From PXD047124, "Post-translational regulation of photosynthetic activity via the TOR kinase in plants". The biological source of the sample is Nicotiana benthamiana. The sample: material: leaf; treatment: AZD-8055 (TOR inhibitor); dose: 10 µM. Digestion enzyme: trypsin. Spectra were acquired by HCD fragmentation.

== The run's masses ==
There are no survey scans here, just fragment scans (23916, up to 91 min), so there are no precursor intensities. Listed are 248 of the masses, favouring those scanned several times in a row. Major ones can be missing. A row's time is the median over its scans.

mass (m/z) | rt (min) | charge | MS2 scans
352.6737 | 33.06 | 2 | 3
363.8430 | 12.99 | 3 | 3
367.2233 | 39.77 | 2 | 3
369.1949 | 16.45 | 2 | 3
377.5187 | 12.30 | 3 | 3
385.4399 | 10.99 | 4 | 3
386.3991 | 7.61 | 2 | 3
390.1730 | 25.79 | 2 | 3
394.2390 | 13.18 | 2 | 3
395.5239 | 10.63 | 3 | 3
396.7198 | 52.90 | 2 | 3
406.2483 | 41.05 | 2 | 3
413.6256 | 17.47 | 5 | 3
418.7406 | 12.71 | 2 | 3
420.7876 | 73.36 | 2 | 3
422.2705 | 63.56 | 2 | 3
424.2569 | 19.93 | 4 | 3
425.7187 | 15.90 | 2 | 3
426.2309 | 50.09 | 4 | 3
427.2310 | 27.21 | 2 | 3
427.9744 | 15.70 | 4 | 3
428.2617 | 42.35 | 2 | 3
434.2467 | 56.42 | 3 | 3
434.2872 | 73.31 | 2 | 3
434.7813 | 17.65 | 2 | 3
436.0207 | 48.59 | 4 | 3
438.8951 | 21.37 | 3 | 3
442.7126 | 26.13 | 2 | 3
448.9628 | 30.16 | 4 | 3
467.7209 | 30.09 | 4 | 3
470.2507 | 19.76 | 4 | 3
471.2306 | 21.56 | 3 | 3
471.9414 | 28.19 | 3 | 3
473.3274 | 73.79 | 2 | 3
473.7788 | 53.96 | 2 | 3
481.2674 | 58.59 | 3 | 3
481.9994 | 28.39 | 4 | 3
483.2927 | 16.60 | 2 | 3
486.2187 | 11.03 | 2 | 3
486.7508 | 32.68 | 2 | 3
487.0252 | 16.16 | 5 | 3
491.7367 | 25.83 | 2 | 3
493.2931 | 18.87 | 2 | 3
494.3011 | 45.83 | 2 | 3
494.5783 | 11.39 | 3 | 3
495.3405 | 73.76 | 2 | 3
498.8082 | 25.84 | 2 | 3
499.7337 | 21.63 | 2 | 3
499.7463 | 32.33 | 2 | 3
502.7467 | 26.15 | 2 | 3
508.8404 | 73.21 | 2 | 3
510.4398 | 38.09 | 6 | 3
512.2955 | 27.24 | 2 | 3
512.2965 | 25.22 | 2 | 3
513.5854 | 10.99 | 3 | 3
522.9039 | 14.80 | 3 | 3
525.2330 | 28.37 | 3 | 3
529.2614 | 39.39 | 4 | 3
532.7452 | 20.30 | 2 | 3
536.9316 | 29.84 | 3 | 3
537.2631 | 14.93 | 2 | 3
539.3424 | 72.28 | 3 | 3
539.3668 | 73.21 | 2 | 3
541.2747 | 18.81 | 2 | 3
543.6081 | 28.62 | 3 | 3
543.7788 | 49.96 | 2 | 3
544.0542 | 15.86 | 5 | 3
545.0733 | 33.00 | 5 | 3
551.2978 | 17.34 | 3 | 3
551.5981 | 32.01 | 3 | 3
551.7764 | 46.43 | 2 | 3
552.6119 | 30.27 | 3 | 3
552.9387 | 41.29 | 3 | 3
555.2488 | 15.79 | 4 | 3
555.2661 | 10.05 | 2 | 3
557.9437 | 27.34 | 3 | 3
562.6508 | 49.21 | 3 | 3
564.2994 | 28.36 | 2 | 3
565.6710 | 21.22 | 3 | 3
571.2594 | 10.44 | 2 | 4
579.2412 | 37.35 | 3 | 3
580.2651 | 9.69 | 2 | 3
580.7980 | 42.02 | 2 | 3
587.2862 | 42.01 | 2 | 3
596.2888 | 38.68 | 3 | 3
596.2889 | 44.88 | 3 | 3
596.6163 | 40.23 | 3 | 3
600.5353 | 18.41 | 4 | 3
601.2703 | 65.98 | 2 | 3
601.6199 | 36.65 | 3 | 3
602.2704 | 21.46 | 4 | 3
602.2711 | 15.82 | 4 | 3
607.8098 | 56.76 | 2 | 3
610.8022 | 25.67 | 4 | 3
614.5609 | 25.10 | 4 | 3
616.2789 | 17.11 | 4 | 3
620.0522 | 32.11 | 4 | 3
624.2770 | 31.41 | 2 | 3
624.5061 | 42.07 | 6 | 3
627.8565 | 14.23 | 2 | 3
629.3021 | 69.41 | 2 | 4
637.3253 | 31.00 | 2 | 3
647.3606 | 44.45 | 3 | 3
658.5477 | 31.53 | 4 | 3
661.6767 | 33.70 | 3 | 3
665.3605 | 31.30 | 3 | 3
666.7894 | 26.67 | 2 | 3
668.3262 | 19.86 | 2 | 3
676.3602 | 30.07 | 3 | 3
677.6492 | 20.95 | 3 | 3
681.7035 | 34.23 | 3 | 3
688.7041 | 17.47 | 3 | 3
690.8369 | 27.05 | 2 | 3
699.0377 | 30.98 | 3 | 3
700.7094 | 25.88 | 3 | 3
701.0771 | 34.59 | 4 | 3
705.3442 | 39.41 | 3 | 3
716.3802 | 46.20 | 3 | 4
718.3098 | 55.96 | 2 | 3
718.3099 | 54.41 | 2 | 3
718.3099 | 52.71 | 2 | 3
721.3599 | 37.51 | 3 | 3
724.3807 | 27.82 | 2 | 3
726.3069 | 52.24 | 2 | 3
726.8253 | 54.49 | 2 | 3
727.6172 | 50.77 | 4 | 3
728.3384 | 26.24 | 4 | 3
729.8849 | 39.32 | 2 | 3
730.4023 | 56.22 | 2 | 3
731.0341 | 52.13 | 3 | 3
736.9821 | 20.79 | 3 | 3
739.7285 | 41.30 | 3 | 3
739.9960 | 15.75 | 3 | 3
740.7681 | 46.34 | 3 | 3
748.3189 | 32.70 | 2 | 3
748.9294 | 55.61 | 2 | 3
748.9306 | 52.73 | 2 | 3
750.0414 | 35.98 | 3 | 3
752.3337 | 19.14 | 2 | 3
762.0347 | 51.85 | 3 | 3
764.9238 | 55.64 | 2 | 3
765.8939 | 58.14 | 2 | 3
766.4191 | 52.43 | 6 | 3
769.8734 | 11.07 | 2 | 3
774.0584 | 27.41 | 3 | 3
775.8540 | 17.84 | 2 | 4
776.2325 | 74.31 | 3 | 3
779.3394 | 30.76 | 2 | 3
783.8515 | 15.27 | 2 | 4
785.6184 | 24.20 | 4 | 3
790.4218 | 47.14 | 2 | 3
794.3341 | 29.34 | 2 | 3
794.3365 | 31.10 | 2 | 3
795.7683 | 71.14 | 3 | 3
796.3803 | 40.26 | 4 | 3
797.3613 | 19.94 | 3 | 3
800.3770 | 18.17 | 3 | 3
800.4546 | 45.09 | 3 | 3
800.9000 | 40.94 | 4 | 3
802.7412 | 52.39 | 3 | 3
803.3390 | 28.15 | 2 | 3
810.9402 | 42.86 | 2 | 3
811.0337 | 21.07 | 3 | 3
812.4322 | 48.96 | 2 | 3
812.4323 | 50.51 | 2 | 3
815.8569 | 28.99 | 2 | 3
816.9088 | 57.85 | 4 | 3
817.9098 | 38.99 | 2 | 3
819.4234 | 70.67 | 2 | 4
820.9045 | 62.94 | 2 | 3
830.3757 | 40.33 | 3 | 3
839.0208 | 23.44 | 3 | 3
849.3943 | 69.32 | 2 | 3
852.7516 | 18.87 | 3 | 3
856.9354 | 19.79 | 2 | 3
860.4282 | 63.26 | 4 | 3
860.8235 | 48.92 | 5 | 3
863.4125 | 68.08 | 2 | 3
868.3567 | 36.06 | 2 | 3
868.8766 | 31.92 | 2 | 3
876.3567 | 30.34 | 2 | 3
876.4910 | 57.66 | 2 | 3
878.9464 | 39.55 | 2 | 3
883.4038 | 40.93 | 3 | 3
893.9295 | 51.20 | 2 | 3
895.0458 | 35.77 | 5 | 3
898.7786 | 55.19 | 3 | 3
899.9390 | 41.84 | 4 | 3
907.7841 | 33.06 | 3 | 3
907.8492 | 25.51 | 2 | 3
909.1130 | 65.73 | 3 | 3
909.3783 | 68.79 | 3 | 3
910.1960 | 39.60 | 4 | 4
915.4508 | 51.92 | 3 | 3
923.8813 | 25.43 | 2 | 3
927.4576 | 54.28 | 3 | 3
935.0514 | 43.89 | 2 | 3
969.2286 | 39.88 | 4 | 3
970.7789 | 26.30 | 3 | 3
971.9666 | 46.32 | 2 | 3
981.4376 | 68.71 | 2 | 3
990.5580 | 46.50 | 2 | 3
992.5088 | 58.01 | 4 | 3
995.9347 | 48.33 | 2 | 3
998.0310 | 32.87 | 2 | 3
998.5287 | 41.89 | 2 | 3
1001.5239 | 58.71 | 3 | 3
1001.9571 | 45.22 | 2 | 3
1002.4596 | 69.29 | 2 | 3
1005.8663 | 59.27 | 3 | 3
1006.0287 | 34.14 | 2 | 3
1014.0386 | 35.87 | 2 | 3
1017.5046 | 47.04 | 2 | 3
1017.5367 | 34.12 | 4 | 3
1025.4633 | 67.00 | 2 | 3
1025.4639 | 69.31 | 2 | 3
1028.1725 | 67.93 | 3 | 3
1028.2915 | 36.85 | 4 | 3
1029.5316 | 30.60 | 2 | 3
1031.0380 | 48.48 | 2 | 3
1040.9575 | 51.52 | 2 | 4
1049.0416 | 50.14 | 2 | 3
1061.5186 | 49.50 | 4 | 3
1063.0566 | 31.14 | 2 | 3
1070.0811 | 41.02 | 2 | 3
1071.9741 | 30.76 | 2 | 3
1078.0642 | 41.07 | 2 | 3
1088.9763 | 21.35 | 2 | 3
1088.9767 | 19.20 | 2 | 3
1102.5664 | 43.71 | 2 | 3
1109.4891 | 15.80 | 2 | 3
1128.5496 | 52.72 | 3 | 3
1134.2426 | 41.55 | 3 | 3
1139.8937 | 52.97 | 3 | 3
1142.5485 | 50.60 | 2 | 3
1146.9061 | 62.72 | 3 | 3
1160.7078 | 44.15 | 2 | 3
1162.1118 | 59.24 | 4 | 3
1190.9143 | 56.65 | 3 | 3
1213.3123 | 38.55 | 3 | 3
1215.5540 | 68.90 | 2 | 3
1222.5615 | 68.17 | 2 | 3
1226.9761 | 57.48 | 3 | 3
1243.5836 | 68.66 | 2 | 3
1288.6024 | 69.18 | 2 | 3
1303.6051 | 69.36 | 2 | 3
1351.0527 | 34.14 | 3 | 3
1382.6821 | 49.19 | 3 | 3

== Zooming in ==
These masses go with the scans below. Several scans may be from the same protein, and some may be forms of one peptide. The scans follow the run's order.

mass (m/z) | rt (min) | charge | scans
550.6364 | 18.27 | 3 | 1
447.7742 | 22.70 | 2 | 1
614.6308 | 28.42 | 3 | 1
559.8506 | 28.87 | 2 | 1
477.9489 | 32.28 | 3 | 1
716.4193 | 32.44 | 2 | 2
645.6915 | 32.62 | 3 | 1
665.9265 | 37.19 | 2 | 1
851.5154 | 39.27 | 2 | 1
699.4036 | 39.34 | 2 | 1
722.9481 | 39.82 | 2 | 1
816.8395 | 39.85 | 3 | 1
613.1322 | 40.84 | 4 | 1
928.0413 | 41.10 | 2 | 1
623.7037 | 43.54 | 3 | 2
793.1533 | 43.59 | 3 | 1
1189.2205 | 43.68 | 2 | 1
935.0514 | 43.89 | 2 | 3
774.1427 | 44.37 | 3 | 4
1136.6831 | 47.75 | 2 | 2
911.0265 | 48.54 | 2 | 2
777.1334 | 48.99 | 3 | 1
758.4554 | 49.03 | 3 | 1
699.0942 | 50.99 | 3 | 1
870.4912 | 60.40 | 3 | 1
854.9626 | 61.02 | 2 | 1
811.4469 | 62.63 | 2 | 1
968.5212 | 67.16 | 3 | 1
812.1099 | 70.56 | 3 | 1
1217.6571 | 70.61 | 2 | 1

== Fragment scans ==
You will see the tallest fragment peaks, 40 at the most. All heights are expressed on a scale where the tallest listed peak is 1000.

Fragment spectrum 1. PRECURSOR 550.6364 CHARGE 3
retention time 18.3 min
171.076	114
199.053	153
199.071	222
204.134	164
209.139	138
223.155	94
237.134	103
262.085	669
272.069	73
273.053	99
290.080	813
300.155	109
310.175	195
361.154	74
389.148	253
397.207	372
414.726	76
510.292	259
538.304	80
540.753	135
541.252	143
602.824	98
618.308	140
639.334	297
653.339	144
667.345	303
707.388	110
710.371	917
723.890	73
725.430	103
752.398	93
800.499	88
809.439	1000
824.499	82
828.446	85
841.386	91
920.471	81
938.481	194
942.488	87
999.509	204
Best candidate: HVLLAVRND(+57.02)EELGK
Confidence: 0.30
Alternative assignments: none of these 0.70
Protein: Histone H2A (LOC104218071, A0A1U7VWI1, Nicotiana sylvestris), if the peptide is right
Ion assignments:
204.13: y2
209.14: a2
237.13: b2
538.30: b9^2
602.82: b10^2
667.35: b11^2
707.39: y12^2
723.89: b12^2
752.40: b13^2

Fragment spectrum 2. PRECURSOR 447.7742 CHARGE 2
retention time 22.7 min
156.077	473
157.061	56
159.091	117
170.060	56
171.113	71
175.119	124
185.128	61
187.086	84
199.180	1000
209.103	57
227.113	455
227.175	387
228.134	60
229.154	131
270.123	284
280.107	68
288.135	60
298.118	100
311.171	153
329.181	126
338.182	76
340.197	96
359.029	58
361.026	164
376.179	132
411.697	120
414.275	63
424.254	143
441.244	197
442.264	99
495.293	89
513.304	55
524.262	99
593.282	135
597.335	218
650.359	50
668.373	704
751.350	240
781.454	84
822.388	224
Best candidate: LLAGVTIAH
Confidence: 0.99
Protein: Histone H2A (LOC104218071, A0A1U7VWI1, Nicotiana sylvestris)
Ion assignments:
156.08: y1
185.13: int(LA)
199.18: a2
209.10: y2-H2O
227.11: y2
227.18: b2
228.13: int(AGV)
329.18: int(AGVT)
340.20: y3
441.24: y4
597.34: y6
650.36: y7-H2O
668.37: y7
781.45: y8

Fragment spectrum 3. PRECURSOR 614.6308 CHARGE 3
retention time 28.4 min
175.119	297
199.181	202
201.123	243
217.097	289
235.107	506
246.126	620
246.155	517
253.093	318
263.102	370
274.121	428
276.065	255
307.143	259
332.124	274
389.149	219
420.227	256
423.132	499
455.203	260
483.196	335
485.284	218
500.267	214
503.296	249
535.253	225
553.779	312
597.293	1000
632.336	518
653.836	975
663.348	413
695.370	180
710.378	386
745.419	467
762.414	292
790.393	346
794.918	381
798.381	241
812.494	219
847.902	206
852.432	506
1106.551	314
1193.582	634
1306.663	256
Best candidate: FDC(+57.02)LLSSEQVKDLC(+57.02)K
Confidence: 0.99
Protein: Uncharacterized protein LOC104229847 isoform X1 (LOC104229847, A0A1U7WQK8, Nicotiana sylvestris)
Ion assignments:
201.12: int(LS)
235.11: a2
246.13: int(C(+57.02)L-CO)
263.10: b2
274.12: int(C(+57.02)L)
276.07: int(DC(+57.02))
307.14: y2
389.15: int(DC(+57.02)L)
420.23: y3
423.13: b3
535.25: y4
553.78: y9^2
597.29: y10^2
653.84: y11^2
663.35: y5
710.38: y12^2
762.41: y6
790.39: y13^2
847.90: y14^2
1106.55: y9
1193.58: y10
1306.66: y11

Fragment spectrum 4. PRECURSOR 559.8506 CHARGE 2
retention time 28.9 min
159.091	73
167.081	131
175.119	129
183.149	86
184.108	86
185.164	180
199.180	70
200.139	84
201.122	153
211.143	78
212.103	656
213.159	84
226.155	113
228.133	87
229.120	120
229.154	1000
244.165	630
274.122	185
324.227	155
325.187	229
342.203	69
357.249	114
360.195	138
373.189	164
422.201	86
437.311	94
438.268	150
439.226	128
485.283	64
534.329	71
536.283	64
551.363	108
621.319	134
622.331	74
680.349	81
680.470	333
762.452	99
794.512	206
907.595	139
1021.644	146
Best candidate: PNINPILLPK
Confidence: 0.99
Protein: Histone H2A (LOC104218071, A0A1U7VWI1, Nicotiana sylvestris)
Ion assignments:
183.15: int(PI-CO)
184.11: a2
200.14: int(NI-CO)
211.14: int(PI)
212.10: b2
226.16: y2-H2O
228.13: int(NI)
244.17: y2
324.23: int(PIL)
325.19: b3
357.25: y3
422.20: b4-NH3
437.31: int(PILL)
438.27: int(INPI)
439.23: b4
536.28: b5
680.47: y6
762.45: b7
794.51: y7
907.60: y8
1021.64: y9

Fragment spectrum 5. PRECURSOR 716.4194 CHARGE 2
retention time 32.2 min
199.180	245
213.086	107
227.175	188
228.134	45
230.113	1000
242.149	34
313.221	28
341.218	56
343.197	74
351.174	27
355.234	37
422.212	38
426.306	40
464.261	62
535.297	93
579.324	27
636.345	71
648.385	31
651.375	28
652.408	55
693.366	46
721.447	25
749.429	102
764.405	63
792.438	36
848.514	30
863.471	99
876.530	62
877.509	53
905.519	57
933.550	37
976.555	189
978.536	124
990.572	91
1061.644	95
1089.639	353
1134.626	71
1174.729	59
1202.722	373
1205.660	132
Compared with scan 2, this peptide measures about 537.29 Da heavier. The peaks in common include scan 2's b2. Shifted by that mass: that scan's y1 to 693.37 (y7 here), y2 to 764.41 (y8 here), y4 to 978.54 (y10 here), y6 to 1134.63 (y12 here), y7 to 1205.66 (y13 here).
Best candidate: LLAGVTIAHGGVLPN
Confidence: 0.99
Protein: Histone H2A (LOC104218071, A0A1U7VWI1, Nicotiana sylvestris)
Ion assignments:
199.18: a2
213.09: y2-NH3
227.18: b2
228.13: int(AGV)
230.11: y2
242.15: int(LAG)
341.22: int(LAGV)
343.20: y3
351.17: int(HGGV)
355.23: b4
693.37: y7
764.41: y8
876.53: b9
933.55: b10
978.54: y10
990.57: b11
1061.64: a12
1089.64: b12
1134.63: y12
1174.73: a13
1202.72: b13
1205.66: y13

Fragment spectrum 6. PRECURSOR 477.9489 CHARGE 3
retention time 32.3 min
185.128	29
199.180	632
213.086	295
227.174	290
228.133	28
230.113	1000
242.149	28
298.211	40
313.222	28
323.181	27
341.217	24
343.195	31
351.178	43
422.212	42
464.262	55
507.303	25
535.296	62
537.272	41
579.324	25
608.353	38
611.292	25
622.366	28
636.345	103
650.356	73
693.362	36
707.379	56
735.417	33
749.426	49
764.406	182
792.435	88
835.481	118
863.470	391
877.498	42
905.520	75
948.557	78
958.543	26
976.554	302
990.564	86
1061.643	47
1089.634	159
The same neutral mass as scan 5, at another charge and at about the same time. The peaks in common include scan 5's b2, b11, b12, y2, y3, y7 and y8.
Best candidate: LLAGVTIAHGGVLPN
Confidence: 0.99
Protein: Histone H2A (LOC104218071, A0A1U7VWI1, Nicotiana sylvestris)
Ion assignments:
185.13: int(LA)
199.18: a2
213.09: y2-NH3
227.17: b2
228.13: int(AGV)
230.11: y2
242.15: int(LAG)
298.21: b3
341.22: int(LAGV)
343.20: y3
351.18: int(HGGV)
693.36: y7
764.41: y8
990.56: b11
1061.64: a12
1089.63: b12

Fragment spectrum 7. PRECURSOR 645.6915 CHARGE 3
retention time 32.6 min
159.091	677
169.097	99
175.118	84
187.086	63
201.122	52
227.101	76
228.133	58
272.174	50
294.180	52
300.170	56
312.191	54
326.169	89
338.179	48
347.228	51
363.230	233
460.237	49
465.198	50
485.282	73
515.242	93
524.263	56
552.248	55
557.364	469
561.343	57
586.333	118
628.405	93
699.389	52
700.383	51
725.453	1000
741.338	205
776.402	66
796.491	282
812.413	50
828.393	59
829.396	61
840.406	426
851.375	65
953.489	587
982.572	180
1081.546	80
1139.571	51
Best candidate: KEQEPEVLWAPAPLTVK
Confidence: 0.99
Protein: Stress response protein NST1-like isoform X1 (LOC104228274, A0A1U7WNZ6, Nicotiana sylvestris)
Ion assignments:
159.09: immonium W
169.10: int(AP)
201.12: int(TV)
227.10: int(EP)
272.17: int(LW-CO)
294.18: int(PLT-H2O)
300.17: int(LW)
312.19: int(PLT)
326.17: int(PEV)
347.23: y3
363.23: y7^2
515.24: b4
557.36: y5
628.41: y6
725.45: y7
741.34: b6
796.49: y8
812.41: a7
840.41: b7
953.49: b8
982.57: y9
1139.57: b9

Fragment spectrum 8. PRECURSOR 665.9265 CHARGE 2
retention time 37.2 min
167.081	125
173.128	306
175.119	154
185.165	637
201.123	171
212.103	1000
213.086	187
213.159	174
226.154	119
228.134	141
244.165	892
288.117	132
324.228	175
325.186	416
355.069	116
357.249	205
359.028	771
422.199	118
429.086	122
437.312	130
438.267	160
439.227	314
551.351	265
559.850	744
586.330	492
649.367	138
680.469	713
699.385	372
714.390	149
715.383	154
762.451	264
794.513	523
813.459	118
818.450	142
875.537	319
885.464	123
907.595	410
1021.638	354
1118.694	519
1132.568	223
Against scan 4, this peptide measures about 212.15 Da heavier. Recurring here: scan 4's y2, y3, y6, y7, y8 and y9.
Best candidate: VLPNINPILLPK
Confidence: 0.99
Protein: Histone H2A (LOC104218071, A0A1U7VWI1, Nicotiana sylvestris)
Ion assignments:
185.17: a2
212.10: int(PN)
213.16: b2
226.15: y2-H2O
228.13: int(NI)
244.17: y2
324.23: int(PIL)
325.19: int(LPN)
357.25: y3
437.31: int(PILL)
438.27: int(LPNI)
439.23: int(PNIN)
559.85: y10^2
649.37: int(PNINPI)
680.47: y6
794.51: y7
907.60: y8
1021.64: y9
1118.69: y10

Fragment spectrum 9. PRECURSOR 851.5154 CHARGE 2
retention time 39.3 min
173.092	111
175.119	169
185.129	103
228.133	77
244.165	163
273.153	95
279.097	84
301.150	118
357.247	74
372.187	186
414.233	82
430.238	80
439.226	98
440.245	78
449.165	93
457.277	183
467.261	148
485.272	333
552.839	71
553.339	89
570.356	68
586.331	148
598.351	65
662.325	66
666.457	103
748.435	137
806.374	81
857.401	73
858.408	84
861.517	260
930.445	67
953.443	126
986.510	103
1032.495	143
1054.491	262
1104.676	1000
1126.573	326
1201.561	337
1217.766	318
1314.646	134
Best candidate: IASGGVLPNINPVLLPK
Confidence: 0.90
Protein: a variant or close relative of Histone H2A (LOC104218071, A0A1U7VWI1, Nicotiana sylvestris)
Ion assignments:
185.13: b2
244.17: y2
301.15: int(SGGV)
357.25: y3
439.23: int(PNIN)
457.28: a6
467.26: b6-H2O
485.27: b6
552.84: y10^2
553.34: y10^2 iso1
570.36: a7
598.35: b7
666.46: y6
1104.68: y10
1217.77: y11

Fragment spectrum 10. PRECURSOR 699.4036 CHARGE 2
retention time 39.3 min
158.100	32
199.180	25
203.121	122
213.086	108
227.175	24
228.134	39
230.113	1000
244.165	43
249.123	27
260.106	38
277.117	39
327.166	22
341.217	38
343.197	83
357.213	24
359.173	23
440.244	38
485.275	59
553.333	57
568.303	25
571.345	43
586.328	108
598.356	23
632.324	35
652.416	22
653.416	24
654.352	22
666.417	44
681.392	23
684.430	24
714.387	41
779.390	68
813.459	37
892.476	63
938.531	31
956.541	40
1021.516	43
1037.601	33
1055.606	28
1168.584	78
Best candidate: LLSGVTIASGGVLPN
Confidence: 0.90
Protein: a variant or close relative of Histone H2A (LOC104218071, A0A1U7VWI1, Nicotiana sylvestris)
Ion assignments:
199.18: a2
213.09: y2-NH3
227.18: b2
230.11: y2
343.20: y3
357.21: int(LSGV)
553.33: b6-H2O
571.35: b6
666.42: b7-H2O
684.43: b7
938.53: b11-H2O
956.54: b11
1037.60: b12-H2O
1055.61: b12

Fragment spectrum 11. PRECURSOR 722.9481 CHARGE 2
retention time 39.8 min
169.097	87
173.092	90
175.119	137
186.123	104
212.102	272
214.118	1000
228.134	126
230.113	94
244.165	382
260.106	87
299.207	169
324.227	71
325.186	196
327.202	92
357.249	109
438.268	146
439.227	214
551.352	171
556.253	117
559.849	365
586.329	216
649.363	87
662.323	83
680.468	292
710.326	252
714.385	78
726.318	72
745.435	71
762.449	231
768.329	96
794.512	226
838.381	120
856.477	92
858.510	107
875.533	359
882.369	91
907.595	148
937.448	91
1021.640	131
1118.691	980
Relative to scan 8, this peptide measures about 114.04 Da heavier. Shared peaks include that scan's y2, y3, y6, y7, y8, y9, y10 and y10^2. Shifted by that mass: that scan's b2 to 327.20 (b4 here).
Best candidate: GGVLPNINPILLPK
Confidence: 0.99
Protein: Histone H2A (LOC104218071, A0A1U7VWI1, Nicotiana sylvestris)
Ion assignments:
186.12: a3
212.10: int(PN)
214.12: b3
228.13: int(NI)
244.17: y2
299.21: a4
324.23: int(PIL)
325.19: int(LPN)
327.20: b4
357.25: y3
438.27: int(LPNI)
439.23: int(PNIN)
559.85: y10^2
649.36: int(PNINPI)
680.47: y6
794.51: y7
907.60: y8
1021.64: y9
1118.69: y10

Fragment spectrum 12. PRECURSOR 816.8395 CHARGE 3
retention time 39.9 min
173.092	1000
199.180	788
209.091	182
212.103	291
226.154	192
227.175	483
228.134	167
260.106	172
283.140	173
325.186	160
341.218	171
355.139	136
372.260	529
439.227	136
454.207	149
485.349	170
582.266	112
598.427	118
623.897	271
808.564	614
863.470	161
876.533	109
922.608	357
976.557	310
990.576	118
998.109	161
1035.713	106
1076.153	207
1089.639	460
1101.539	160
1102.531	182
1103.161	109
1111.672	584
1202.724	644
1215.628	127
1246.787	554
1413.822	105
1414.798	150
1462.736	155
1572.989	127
Against scan 6, the neutral mass is about 1016.67 Da heavier. The peaks in common include scan 6's b2, b11 and b12. Shifted by that mass: scan 6's y2 to 1246.79 (y11 here).
Best candidate: LLAGVTIAHGGVLPNINPILLPKK
Confidence: 0.99
Protein: Histone H2A (LOC104218071, A0A1U7VWI1, Nicotiana sylvestris)
Ion assignments:
199.18: a2
212.10: int(PN)
226.15: int(PK)
227.18: b2
228.13: int(NI)
325.19: int(LPN)
341.22: int(LAGV)
372.26: y3
439.23: int(PNIN)
485.35: y4
598.43: y5
623.90: y11^2
808.56: y7
876.53: b9
922.61: y8
990.58: b11
998.11: y19^2
1076.15: y21^2
1089.64: b12
1103.16: y22-NH3^2
1111.67: y22^2
1202.72: b13
1246.79: y11
1413.82: b15
1572.99: y15

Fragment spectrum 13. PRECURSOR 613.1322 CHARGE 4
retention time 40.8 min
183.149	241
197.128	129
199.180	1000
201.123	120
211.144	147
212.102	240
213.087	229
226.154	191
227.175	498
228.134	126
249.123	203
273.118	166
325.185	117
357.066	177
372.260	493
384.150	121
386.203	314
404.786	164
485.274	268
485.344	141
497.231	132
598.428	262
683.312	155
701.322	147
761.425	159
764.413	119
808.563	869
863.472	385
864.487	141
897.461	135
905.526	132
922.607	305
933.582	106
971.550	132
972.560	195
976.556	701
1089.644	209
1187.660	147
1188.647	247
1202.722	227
Best candidate: LLAGVTIAHGGVLPNINPILLPKK picked at isotope +1
Confidence: 0.90
Protein: Histone H2A (LOC104218071, A0A1U7VWI1, Nicotiana sylvestris)
Ion assignments:
183.15: int(LP-CO)
199.18: a2
201.12: int(VT)
211.14: int(LP)
212.10: int(PN)
226.15: int(PK)
227.18: b2
228.13: int(NI)
325.19: int(LPN)
372.26: y3
404.79: y7^2
485.34: y4
598.43: y5
808.56: y7
922.61: y8
972.56: b11-H2O
1089.64: b12
1202.72: b13

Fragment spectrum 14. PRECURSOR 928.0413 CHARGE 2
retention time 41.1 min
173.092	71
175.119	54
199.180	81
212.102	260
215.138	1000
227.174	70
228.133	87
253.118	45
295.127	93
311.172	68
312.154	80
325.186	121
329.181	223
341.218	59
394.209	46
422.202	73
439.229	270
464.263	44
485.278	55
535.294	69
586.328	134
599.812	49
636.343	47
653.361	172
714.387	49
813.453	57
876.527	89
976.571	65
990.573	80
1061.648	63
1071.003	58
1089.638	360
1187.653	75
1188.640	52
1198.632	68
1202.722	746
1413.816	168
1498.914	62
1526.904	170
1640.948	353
Against scan 6, the neutral mass is about 423.24 Da heavier. Shared peaks include scan 6's b2, b11 and b12. Shifted by that mass: that scan's y2 to 653.36 (y6 here), y8 to 1187.65 (y12 here).
Best candidate: LLAGVTIAHGGVLPNINPV
Confidence: 0.99
Protein: a variant or close relative of Histone H2A (LOC104218071, A0A1U7VWI1, Nicotiana sylvestris)
Ion assignments:
199.18: a2
212.10: int(PN)
215.14: y2
227.17: b2
228.13: int(NI)
311.17: y3-H2O
312.15: y3-NH3
325.19: int(LPN)
329.18: y3
341.22: int(LAGV)
439.23: int(PNIN)
653.36: y6
876.53: b9
990.57: b11
1061.65: a12
1089.64: b12
1187.65: y12
1202.72: b13
1413.82: b15
1498.91: a16
1526.90: b16
1640.95: b17

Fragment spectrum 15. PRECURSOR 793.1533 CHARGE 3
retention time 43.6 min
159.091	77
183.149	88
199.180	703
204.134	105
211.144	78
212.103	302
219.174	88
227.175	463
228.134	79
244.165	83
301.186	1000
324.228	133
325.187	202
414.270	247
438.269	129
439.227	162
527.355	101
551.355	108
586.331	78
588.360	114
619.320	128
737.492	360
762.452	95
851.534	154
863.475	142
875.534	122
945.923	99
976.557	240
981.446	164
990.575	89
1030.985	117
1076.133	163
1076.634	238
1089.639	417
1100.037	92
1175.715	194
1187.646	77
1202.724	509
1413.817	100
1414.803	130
Best candidate: unidentified

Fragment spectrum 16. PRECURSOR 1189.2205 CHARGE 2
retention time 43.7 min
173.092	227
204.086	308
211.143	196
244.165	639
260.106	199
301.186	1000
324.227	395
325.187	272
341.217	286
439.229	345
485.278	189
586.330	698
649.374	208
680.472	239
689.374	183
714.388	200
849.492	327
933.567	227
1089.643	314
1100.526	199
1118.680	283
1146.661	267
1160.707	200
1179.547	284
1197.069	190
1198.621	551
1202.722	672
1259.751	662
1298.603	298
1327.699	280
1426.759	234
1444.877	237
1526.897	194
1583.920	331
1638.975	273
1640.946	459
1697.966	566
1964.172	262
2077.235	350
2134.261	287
Best candidate: LLAGVTIAH(+57.02)GGVLPNINPILLPK
Confidence: 0.40
Alternative assignments: none of these 0.60
Protein: Histone H2A (LOC104218071, A0A1U7VWI1, Nicotiana sylvestris), if the peptide is right
Ion assignments:
244.17: y2
324.23: int(PIL)
325.19: int(LPN)
341.22: int(LAGV)
439.23: int(PNIN)
680.47: y6
849.49: b17^2
933.57: b9
1118.68: y10
1146.66: b12
1259.75: b13
1444.88: y14
1583.92: b16
1638.98: y15
1697.97: b17
2134.26: b21

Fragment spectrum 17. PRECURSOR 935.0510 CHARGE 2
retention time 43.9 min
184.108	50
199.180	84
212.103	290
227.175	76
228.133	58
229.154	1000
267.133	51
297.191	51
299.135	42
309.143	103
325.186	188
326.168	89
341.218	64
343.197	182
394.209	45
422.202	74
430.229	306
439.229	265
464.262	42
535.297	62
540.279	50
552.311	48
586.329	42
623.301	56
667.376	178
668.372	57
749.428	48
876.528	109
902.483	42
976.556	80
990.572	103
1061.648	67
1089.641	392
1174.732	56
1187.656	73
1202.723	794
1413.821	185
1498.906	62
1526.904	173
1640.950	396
Compared with scan 6, the neutral mass is about 437.26 Da heavier. Recurring here: that scan's b2, b11 and b12. Moved by the same mass: scan 6's y2 to 667.38 (y6 here).
Best candidate: LLAGVTIAHGGVLPNINPI
Confidence: 0.90
Protein: Histone H2A (LOC104218071, A0A1U7VWI1, Nicotiana sylvestris)
Ion assignments:
184.11: int(PN-CO)
199.18: a2
212.10: int(PN)
227.18: b2
228.13: int(NI)
229.15: y2
325.19: y3-H2O
326.17: y3-NH3
341.22: int(LAGV)
343.20: y3
439.23: int(PNIN)
667.38: y6
749.43: y15-NH3^2
876.53: b9
990.57: b11
1061.65: a12
1089.64: b12
1174.73: a13
1202.72: b13
1413.82: b15
1498.91: a16
1526.90: b16
1640.95: b17

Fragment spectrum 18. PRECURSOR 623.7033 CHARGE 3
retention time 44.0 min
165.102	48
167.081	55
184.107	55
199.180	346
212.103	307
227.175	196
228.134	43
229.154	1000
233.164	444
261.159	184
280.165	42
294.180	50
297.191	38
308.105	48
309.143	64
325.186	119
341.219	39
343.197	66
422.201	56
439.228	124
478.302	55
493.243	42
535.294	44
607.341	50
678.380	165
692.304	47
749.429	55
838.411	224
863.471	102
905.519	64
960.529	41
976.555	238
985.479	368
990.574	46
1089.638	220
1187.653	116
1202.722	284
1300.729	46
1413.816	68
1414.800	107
Same neutral mass as scan 17, at another charge and at about the same time. Shared peaks include scan 17's b2, b11, b12, b13, b15, y2 and y3.
Best candidate: LLAGVTIAHGGVLPNINPI
Confidence: 0.90
Protein: Histone H2A (LOC104218071, A0A1U7VWI1, Nicotiana sylvestris)
Ion assignments:
184.11: int(PN-CO)
199.18: a2
212.10: int(PN)
227.18: b2
228.13: int(NI)
229.15: y2
325.19: y3-H2O
341.22: int(LAGV)
343.20: y3
439.23: int(PNIN)
749.43: y15-NH3^2
990.57: b11
1089.64: b12
1202.72: b13
1413.82: b15

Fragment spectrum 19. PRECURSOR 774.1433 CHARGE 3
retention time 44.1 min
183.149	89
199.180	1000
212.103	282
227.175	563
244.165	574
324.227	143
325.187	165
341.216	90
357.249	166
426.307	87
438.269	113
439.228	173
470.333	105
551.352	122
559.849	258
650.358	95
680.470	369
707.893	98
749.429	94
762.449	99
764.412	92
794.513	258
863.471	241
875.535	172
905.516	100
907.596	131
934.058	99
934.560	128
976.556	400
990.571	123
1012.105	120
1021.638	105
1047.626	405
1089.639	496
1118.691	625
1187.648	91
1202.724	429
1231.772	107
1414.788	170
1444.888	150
Relative to scan 12, the neutral mass is about 128.09 Da lighter. The peaks in common include scan 12's b2, b11, b12 and b13. Shifted by that mass: scan 12's y3 to 244.17 (y2 here), y5 to 470.33 (y4 here), y7 to 680.47 (y6 here), y8 to 794.51 (y7 here), y11 to 1118.69 (y10 here).
Best candidate: LLAGVTIAHGGVLPNINPILLPK
Confidence: 0.99
Protein: Histone H2A (LOC104218071, A0A1U7VWI1, Nicotiana sylvestris)
Ion assignments:
199.18: a2
212.10: int(PN)
227.18: b2
244.17: y2
324.23: int(PIL)
325.19: int(LPN)
341.22: int(LAGV)
357.25: y3
438.27: int(LPNI)
439.23: int(PNIN)
470.33: y4
559.85: y10^2
680.47: y6
794.51: y7
907.60: y8
934.06: y18^2
934.56: y18^2 iso1
990.57: b11
1012.11: y20^2
1021.64: y9
1047.63: y21^2
1089.64: b12
1118.69: y10
1202.72: b13
1231.77: y11
1444.89: y14

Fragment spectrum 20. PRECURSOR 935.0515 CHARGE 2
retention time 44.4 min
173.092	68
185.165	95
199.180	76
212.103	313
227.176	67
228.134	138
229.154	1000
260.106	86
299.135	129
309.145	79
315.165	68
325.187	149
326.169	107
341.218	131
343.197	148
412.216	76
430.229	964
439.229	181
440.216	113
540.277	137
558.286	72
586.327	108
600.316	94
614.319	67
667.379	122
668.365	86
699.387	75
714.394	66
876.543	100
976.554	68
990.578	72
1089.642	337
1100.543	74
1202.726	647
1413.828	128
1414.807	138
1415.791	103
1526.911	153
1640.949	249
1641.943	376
Same neutral mass as scan 18, in a different charge state and at about the same time. The peaks in common include scan 18's b2, b11, b12, b13, b15, y2 and y3.
Best candidate: LLAGVTIAHGGVLPNINPI
Confidence: 0.99
Protein: Histone H2A (LOC104218071, A0A1U7VWI1, Nicotiana sylvestris)
Ion assignments:
199.18: a2
212.10: int(PN)
227.18: b2
228.13: int(NI)
229.15: y2
325.19: y3-H2O
326.17: y3-NH3
341.22: int(LAGV)
343.20: y3
439.23: int(PNIN)
667.38: y6
876.54: b9
976.55: y10-NH3
990.58: b11
1089.64: b12
1202.73: b13
1413.83: b15
1415.79: y14
1526.91: b16
1640.95: b17
1641.94: b17 iso1

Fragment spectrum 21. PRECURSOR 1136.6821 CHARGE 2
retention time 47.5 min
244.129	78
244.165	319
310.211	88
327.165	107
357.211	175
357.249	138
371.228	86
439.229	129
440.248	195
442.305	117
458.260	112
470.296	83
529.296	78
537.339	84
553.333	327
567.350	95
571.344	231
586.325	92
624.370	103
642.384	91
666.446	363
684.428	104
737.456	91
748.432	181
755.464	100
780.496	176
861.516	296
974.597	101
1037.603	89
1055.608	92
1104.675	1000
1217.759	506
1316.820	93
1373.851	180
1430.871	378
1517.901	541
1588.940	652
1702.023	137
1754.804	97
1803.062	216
Compared with scan 9, this peptide measures about 570.33 Da heavier. The peaks in common include that scan's y2, y3, y10 and y11. Shifted by that mass: that scan's b2 to 755.46 (b8 here), b6 to 1055.61 (b12 here).
Best candidate: LLSGVTIASGGVLPNINPVLLPK
Confidence: 0.99
Protein: a variant or close relative of Histone H2A (LOC104218071, A0A1U7VWI1, Nicotiana sylvestris)
Ion assignments:
244.13: int(SGV)
244.17: y2
310.21: int(VLP)
357.21: int(LSGV)
357.25: y3
371.23: b4
439.23: int(PNIN)
442.31: a5
470.30: b5
553.33: b6-H2O
571.34: b6
684.43: b7
737.46: b8-H2O
755.46: b8
780.50: y7
1037.60: b12-H2O
1055.61: b12
1104.68: y10
1217.76: y11
1316.82: y12
1373.85: y13
1430.87: y14
1517.90: y15
1588.94: y16
1702.02: y17

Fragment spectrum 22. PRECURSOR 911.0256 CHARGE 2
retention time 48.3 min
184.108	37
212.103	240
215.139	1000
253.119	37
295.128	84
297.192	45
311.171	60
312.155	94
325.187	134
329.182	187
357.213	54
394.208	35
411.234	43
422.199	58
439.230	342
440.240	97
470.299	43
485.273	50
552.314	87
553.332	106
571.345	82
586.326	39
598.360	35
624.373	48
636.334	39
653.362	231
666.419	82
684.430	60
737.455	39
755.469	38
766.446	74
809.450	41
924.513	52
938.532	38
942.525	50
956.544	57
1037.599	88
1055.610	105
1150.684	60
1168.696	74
Compared with scan 10, this peptide measures about 423.24 Da heavier. Recurring here: scan 10's b6, b7, b11 and b12. Shifted by that mass: that scan's y2 to 653.36 (y6 here), y3 to 766.45 (y7 here).
Best candidate: LLSGVTIASGGVLPNINPV
Confidence: 0.99
Protein: a variant or close relative of Histone H2A (LOC104218071, A0A1U7VWI1, Nicotiana sylvestris)
Ion assignments:
184.11: int(PN-CO)
212.10: int(PN)
215.14: y2
311.17: y3-H2O
312.16: y3-NH3
325.19: int(LPN)
329.18: y3
357.21: int(LSGV)
439.23: int(PNIN)
470.30: b5
553.33: b6-H2O
571.35: b6
636.33: y6-NH3
653.36: y6
666.42: b7-H2O
684.43: b7
737.46: b8-H2O
755.47: b8
766.45: y7
938.53: b11-H2O
956.54: b11
1037.60: b12-H2O
1055.61: b12
1150.68: b13-H2O
1168.70: b13

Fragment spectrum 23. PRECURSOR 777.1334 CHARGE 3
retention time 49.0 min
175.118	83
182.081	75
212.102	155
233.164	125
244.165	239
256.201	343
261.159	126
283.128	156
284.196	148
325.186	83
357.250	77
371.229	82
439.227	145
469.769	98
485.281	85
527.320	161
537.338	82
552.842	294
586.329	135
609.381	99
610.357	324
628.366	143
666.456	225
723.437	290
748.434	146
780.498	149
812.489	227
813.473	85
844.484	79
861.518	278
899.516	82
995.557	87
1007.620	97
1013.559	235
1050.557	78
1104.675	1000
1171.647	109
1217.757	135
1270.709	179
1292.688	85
Compared with scan 21, this peptide measures about 57.03 Da heavier. Shared peaks include that scan's y2, y3, y7, y10 and y11. Shifted by that mass: that scan's b5 to 527.32, b6 to 628.37, b8 to 812.49.
Best candidate: (+57.02)-LLSGVTIASGGVLPNINPVLLPK
Confidence: 0.75
Alternative assignments: none of these 0.25
Protein: a variant or close relative of Histone H2A (LOC104218071, A0A1U7VWI1, Nicotiana sylvestris), if the peptide is right
Ion assignments:
212.10: int(PN)
244.17: y2
256.20: a2
284.20: b2
325.19: int(LPN)
357.25: y3
371.23: b3
439.23: int(PNIN)
527.32: b5
552.84: y10^2
609.38: y11^2
610.36: b6-H2O
628.37: b6
666.46: y6
723.44: b7-H2O
780.50: y7
812.49: b8
899.52: b9
995.56: b11-H2O
1007.62: y9
1013.56: b11
1104.68: y10
1217.76: y11

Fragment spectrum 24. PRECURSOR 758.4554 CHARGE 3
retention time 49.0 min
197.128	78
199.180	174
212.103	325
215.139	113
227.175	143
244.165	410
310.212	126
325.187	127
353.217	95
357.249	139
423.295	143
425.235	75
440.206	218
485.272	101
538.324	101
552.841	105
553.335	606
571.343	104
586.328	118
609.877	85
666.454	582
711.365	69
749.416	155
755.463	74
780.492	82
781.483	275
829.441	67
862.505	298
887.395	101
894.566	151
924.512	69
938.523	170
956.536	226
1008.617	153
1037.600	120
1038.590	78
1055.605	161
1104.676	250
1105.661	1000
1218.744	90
Relative to scan 21, this peptide measures about 0.99 Da heavier. The peaks in common include scan 21's b6, b8, b12, y2 and y3. Shifted by that mass: that scan's y7 to 781.48, y10 to 1105.66, y11 to 1218.74.
Best candidate: LLSGVTIASGGVLPNIN(+0.98)PVLLPK
Confidence: 0.95
Protein: a variant or close relative of Histone H2A (LOC104218071, A0A1U7VWI1, Nicotiana sylvestris)
Ion assignments:
197.13: int(PV)
199.18: a2
212.10: int(PN)
215.14: int(TI)
227.18: b2
244.17: y2
310.21: int(VLP)
325.19: int(LPN)
353.22: b4-H2O
357.25: y3
423.30: int(PVLL)
553.34: y10^2
571.34: b6
609.88: y11^2
666.45: y6
755.46: b8
781.48: y7
894.57: y8
938.52: b11-H2O
956.54: b11
1008.62: y9
1037.60: b12-H2O
1055.61: b12
1105.66: y10
1218.74: y11

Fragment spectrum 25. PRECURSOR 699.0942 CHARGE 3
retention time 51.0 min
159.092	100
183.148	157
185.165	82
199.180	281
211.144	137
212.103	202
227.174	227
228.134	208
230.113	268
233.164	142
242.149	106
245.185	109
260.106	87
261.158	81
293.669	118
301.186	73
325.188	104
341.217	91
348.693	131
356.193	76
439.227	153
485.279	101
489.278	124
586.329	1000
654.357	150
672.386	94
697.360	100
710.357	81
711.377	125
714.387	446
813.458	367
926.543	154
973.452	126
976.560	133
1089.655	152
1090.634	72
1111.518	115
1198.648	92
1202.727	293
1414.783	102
Relative to scan 19, this peptide measures about 225.15 Da lighter. Recurring here: scan 19's b2, b12 and b13. Moved by the same mass: that scan's y4 to 245.19 (y2 here).
Best candidate: LLAGVTIAHGGVLPNINPILL
Confidence: 0.60
Alternative assignments: none of these 0.40
Protein: Histone H2A (LOC104218071, A0A1U7VWI1, Nicotiana sylvestris), if the peptide is right
Ion assignments:
199.18: a2
227.17: b2
245.19: y2
926.54: y19-NH3^2
1089.66: b12
1202.73: b13

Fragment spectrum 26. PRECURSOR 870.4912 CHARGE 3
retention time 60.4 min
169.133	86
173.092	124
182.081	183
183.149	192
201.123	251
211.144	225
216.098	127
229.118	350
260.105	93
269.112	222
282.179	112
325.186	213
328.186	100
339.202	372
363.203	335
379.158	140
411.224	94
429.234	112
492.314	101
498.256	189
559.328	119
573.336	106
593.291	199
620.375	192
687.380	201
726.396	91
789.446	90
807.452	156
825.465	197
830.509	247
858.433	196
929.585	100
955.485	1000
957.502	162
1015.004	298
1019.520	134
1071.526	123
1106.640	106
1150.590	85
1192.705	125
Best candidate: DLVTSPLVPLAPLQPLPPPAPVQSY
Confidence: 0.90
Protein: Uncharacterized protein LOC104229847 isoform X1 (LOC104229847, A0A1U7WQK8, Nicotiana sylvestris)
Ion assignments:
182.08: y1
183.15: int(PL-CO)
201.12: a2
211.14: int(PL)
216.10: int(QS)
229.12: b2
269.11: y2
282.18: int(PLA)
325.19: int(PVQ)
328.19: b3
339.20: int(PLQ)
363.20: int(PPPA)
379.16: y3-H2O
411.22: b4-H2O
429.23: b4
492.31: int(PLAPL)
498.26: b5-H2O
573.34: int(PLPPPA)
593.29: y5
620.38: int(PLAPLQ)
726.40: b7
807.45: b8-H2O
825.47: b8
858.43: y8
955.49: y9
1106.64: b11

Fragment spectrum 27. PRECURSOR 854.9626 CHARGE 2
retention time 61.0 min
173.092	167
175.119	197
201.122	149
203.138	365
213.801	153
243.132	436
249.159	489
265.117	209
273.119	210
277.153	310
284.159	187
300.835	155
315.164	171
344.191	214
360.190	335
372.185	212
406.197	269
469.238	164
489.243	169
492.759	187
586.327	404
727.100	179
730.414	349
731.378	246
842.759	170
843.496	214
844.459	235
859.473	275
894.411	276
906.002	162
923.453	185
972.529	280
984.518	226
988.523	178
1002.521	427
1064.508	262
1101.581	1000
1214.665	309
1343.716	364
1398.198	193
Best candidate: VGSGAPVYLSAVLEYLA
Confidence: 0.99
Protein: a variant or close relative of Histone H2A (LOC104218071, A0A1U7VWI1, Nicotiana sylvestris)
Ion assignments:
203.14: y2
273.12: int(GSGA)
344.19: a5
360.19: int(PVY)
372.19: b5
406.20: int(LEY)
469.24: b6
731.38: b8
844.46: b9
984.52: b11-H2O
1002.52: b11
1101.58: b12
1214.67: b13
1343.72: b14

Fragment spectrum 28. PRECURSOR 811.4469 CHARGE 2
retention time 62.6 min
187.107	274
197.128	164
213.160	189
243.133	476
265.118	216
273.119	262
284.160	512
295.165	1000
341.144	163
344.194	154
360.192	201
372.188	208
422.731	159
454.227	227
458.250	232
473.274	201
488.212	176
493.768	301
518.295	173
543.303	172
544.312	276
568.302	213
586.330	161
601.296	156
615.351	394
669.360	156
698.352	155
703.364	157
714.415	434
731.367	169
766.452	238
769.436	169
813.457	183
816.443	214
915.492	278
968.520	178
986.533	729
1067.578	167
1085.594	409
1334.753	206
Best candidate: VGSGAPVYLAAVLEYL
Confidence: 0.90
Protein: Histone H2A (LOC104218071, A0A1U7VWI1, Nicotiana sylvestris)
Ion assignments:
273.12: int(GSGA)
295.17: y2
344.19: a5
360.19: int(PVY)
372.19: b5
473.27: int(PVYL)
544.31: int(PVYLA)
568.30: b7
615.35: int(PVYLAA)
731.37: b8
915.49: b10
968.52: b11-H2O
986.53: b11
1067.58: b12-H2O
1085.59: b12

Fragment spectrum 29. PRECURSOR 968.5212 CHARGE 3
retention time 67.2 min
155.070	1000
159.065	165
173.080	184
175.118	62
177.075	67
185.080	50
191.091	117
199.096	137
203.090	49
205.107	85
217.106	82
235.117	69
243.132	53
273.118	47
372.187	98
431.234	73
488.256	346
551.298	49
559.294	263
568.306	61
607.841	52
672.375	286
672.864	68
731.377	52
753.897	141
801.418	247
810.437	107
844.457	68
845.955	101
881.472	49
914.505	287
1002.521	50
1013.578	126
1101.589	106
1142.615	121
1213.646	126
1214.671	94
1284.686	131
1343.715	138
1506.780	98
Compared with scan 27, the neutral mass is about 1194.63 Da heavier. Recurring here: scan 27's b5, b8, b9, b11, b12, b13 and b14.
Best candidate: VGSGAPVYLSAVLEYLAAEVLELAGNAAR
Confidence: 0.99
Protein: a variant or close relative of Histone H2A (LOC104218071, A0A1U7VWI1, Nicotiana sylvestris)
Ion assignments:
175.12: y1
243.13: int(LE)
273.12: int(GSGA)
372.19: b5
431.23: y4
488.26: y5
559.29: y6
568.31: b7
672.38: y7
731.38: b8
801.42: y8
844.46: b9
914.51: y9
1002.52: b11
1013.58: y10
1101.59: b12
1142.62: y11
1213.65: y12
1214.67: b13
1284.69: y13
1343.72: b14
1506.78: b15

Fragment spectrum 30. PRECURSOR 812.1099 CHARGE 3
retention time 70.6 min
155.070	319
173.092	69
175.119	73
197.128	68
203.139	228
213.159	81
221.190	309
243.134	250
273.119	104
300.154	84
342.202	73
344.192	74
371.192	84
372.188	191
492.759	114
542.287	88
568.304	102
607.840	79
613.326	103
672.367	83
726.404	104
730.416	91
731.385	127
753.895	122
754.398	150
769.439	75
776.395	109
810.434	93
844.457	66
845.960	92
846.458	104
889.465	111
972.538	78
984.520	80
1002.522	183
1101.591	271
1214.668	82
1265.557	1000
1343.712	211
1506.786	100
Against scan 29, the neutral mass is about 469.23 Da lighter. Shared peaks include scan 29's b7, b8, b9, b11, b12, b13, b14 and b15. Moved by the same mass: that scan's y7 to 203.14 (y2 here).
Best candidate: VGSGAPVYLSAVLEYLAAEVLELA
Confidence: 0.90
Protein: a variant or close relative of Histone H2A (LOC104218071, A0A1U7VWI1, Nicotiana sylvestris)
Ion assignments:
203.14: y2
273.12: int(GSGA)
300.15: int(AEV)
342.20: int(VLE)
344.19: a5
371.19: int(AAEV)
372.19: b5
568.30: b7
726.40: y7-H2O
731.39: b8
844.46: b9
984.52: b11-H2O
1002.52: b11
1101.59: b12
1214.67: b13
1343.71: b14
1506.79: b15

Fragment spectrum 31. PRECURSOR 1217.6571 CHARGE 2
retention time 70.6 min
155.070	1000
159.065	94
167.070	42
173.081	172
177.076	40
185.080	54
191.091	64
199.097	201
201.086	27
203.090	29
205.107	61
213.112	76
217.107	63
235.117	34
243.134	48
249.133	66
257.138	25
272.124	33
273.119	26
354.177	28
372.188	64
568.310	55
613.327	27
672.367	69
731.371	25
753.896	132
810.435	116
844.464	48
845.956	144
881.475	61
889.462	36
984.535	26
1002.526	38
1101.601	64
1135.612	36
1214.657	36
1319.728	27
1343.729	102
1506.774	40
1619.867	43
Same neutral mass as scan 30, at another charge and at about the same time. Shared peaks include that scan's b7, b8, b9, b11, b12, b13, b14 and b15.
Best candidate: VGSGAPVYLSAVLEYLAAEVLELA
Confidence: 0.90
Protein: a variant or close relative of Histone H2A (LOC104218071, A0A1U7VWI1, Nicotiana sylvestris)
Ion assignments:
354.18: b5-H2O
372.19: b5
568.31: b7
731.37: b8
844.46: b9
1002.53: b11
1101.60: b12
1214.66: b13
1343.73: b14
1506.77: b15
1619.87: b16

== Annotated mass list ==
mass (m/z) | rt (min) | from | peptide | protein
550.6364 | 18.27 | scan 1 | HVLLAVRND(+57.02)EELGK (only a guess) | Histone H2A (A0A1U7VWI1), if the peptide is right
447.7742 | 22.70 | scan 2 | LLAGVTIAH | Histone H2A (A0A1U7VWI1)
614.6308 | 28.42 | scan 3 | FDC(+57.02)LLSSEQVKDLC(+57.02)K | Uncharacterized protein LOC104229847 isoform X1 (A0A1U7WQK8)
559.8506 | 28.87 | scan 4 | PNINPILLPK | Histone H2A (A0A1U7VWI1)
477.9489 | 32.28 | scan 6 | LLAGVTIAHGGVLPN | Histone H2A (A0A1U7VWI1)
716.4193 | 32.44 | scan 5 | LLAGVTIAHGGVLPN | Histone H2A (A0A1U7VWI1)
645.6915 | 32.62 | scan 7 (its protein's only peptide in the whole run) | KEQEPEVLWAPAPLTVK | Stress response protein NST1-like isoform X1 (A0A1U7WNZ6) (rests on one peptide)
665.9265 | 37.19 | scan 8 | VLPNINPILLPK | Histone H2A (A0A1U7VWI1)
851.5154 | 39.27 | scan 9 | IASGGVLPNINPVLLPK | a variant or close relative of Histone H2A (A0A1U7VWI1)
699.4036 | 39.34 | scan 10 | LLSGVTIASGGVLPN | a variant or close relative of Histone H2A (A0A1U7VWI1)
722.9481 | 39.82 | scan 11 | GGVLPNINPILLPK | Histone H2A (A0A1U7VWI1)
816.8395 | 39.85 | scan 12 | LLAGVTIAHGGVLPNINPILLPKK | Histone H2A (A0A1U7VWI1)
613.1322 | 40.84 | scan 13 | LLAGVTIAHGGVLPNINPILLPKK picked at isotope +1 | Histone H2A (A0A1U7VWI1)
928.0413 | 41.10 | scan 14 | LLAGVTIAHGGVLPNINPV | a variant or close relative of Histone H2A (A0A1U7VWI1)
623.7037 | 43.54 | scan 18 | LLAGVTIAHGGVLPNINPI | Histone H2A (A0A1U7VWI1)
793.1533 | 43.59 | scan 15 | no label | -
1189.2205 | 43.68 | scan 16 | LLAGVTIAH(+57.02)GGVLPNINPILLPK (only a guess) | Histone H2A (A0A1U7VWI1), if the peptide is right
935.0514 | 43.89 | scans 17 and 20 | LLAGVTIAHGGVLPNINPI | Histone H2A (A0A1U7VWI1)
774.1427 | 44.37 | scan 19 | LLAGVTIAHGGVLPNINPILLPK | Histone H2A (A0A1U7VWI1)
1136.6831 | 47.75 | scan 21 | LLSGVTIASGGVLPNINPVLLPK | a variant or close relative of Histone H2A (A0A1U7VWI1)
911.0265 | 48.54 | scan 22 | LLSGVTIASGGVLPNINPV | a variant or close relative of Histone H2A (A0A1U7VWI1)
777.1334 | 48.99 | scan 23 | (+57.02)-LLSGVTIASGGVLPNINPVLLPK (uncertain) | a variant or close relative of Histone H2A (A0A1U7VWI1), if the peptide is right
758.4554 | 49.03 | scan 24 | LLSGVTIASGGVLPNIN(+0.98)PVLLPK | a variant or close relative of Histone H2A (A0A1U7VWI1)
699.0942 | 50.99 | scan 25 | LLAGVTIAHGGVLPNINPILL (uncertain) | Histone H2A (A0A1U7VWI1), if the peptide is right
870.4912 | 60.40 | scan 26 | DLVTSPLVPLAPLQPLPPPAPVQSY | Uncharacterized protein LOC104229847 isoform X1 (A0A1U7WQK8)
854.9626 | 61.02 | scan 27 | VGSGAPVYLSAVLEYLA | a variant or close relative of Histone H2A (A0A1U7VWI1)
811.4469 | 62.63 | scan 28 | VGSGAPVYLAAVLEYL | Histone H2A (A0A1U7VWI1)
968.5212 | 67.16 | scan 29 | VGSGAPVYLSAVLEYLAAEVLELAGNAAR | a variant or close relative of Histone H2A (A0A1U7VWI1)
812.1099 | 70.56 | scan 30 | VGSGAPVYLSAVLEYLAAEVLELA | a variant or close relative of Histone H2A (A0A1U7VWI1)
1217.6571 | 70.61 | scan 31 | VGSGAPVYLSAVLEYLAAEVLELA | a variant or close relative of Histone H2A (A0A1U7VWI1)

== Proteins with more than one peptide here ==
- Scans 2, 4, 5, 6, 8, 9, 10, 11, 12, 13, 14, 17, 18, 19, 20, 21, 22, 24, 27, 28, 29, 30 and 31: 17 peptides of Histone H2A (LOC104218071, A0A1U7VWI1, Nicotiana sylvestris) or of its close relatives. Scans 1, 16, 23 and 25 may belong here too.
- Scans 3 and 26: 2 peptides of Uncharacterized protein LOC104229847 isoform X1 (LOC104229847, A0A1U7WQK8, Nicotiana sylvestris). These scans cover residues 391-405 and 487-511 of its 684 residues.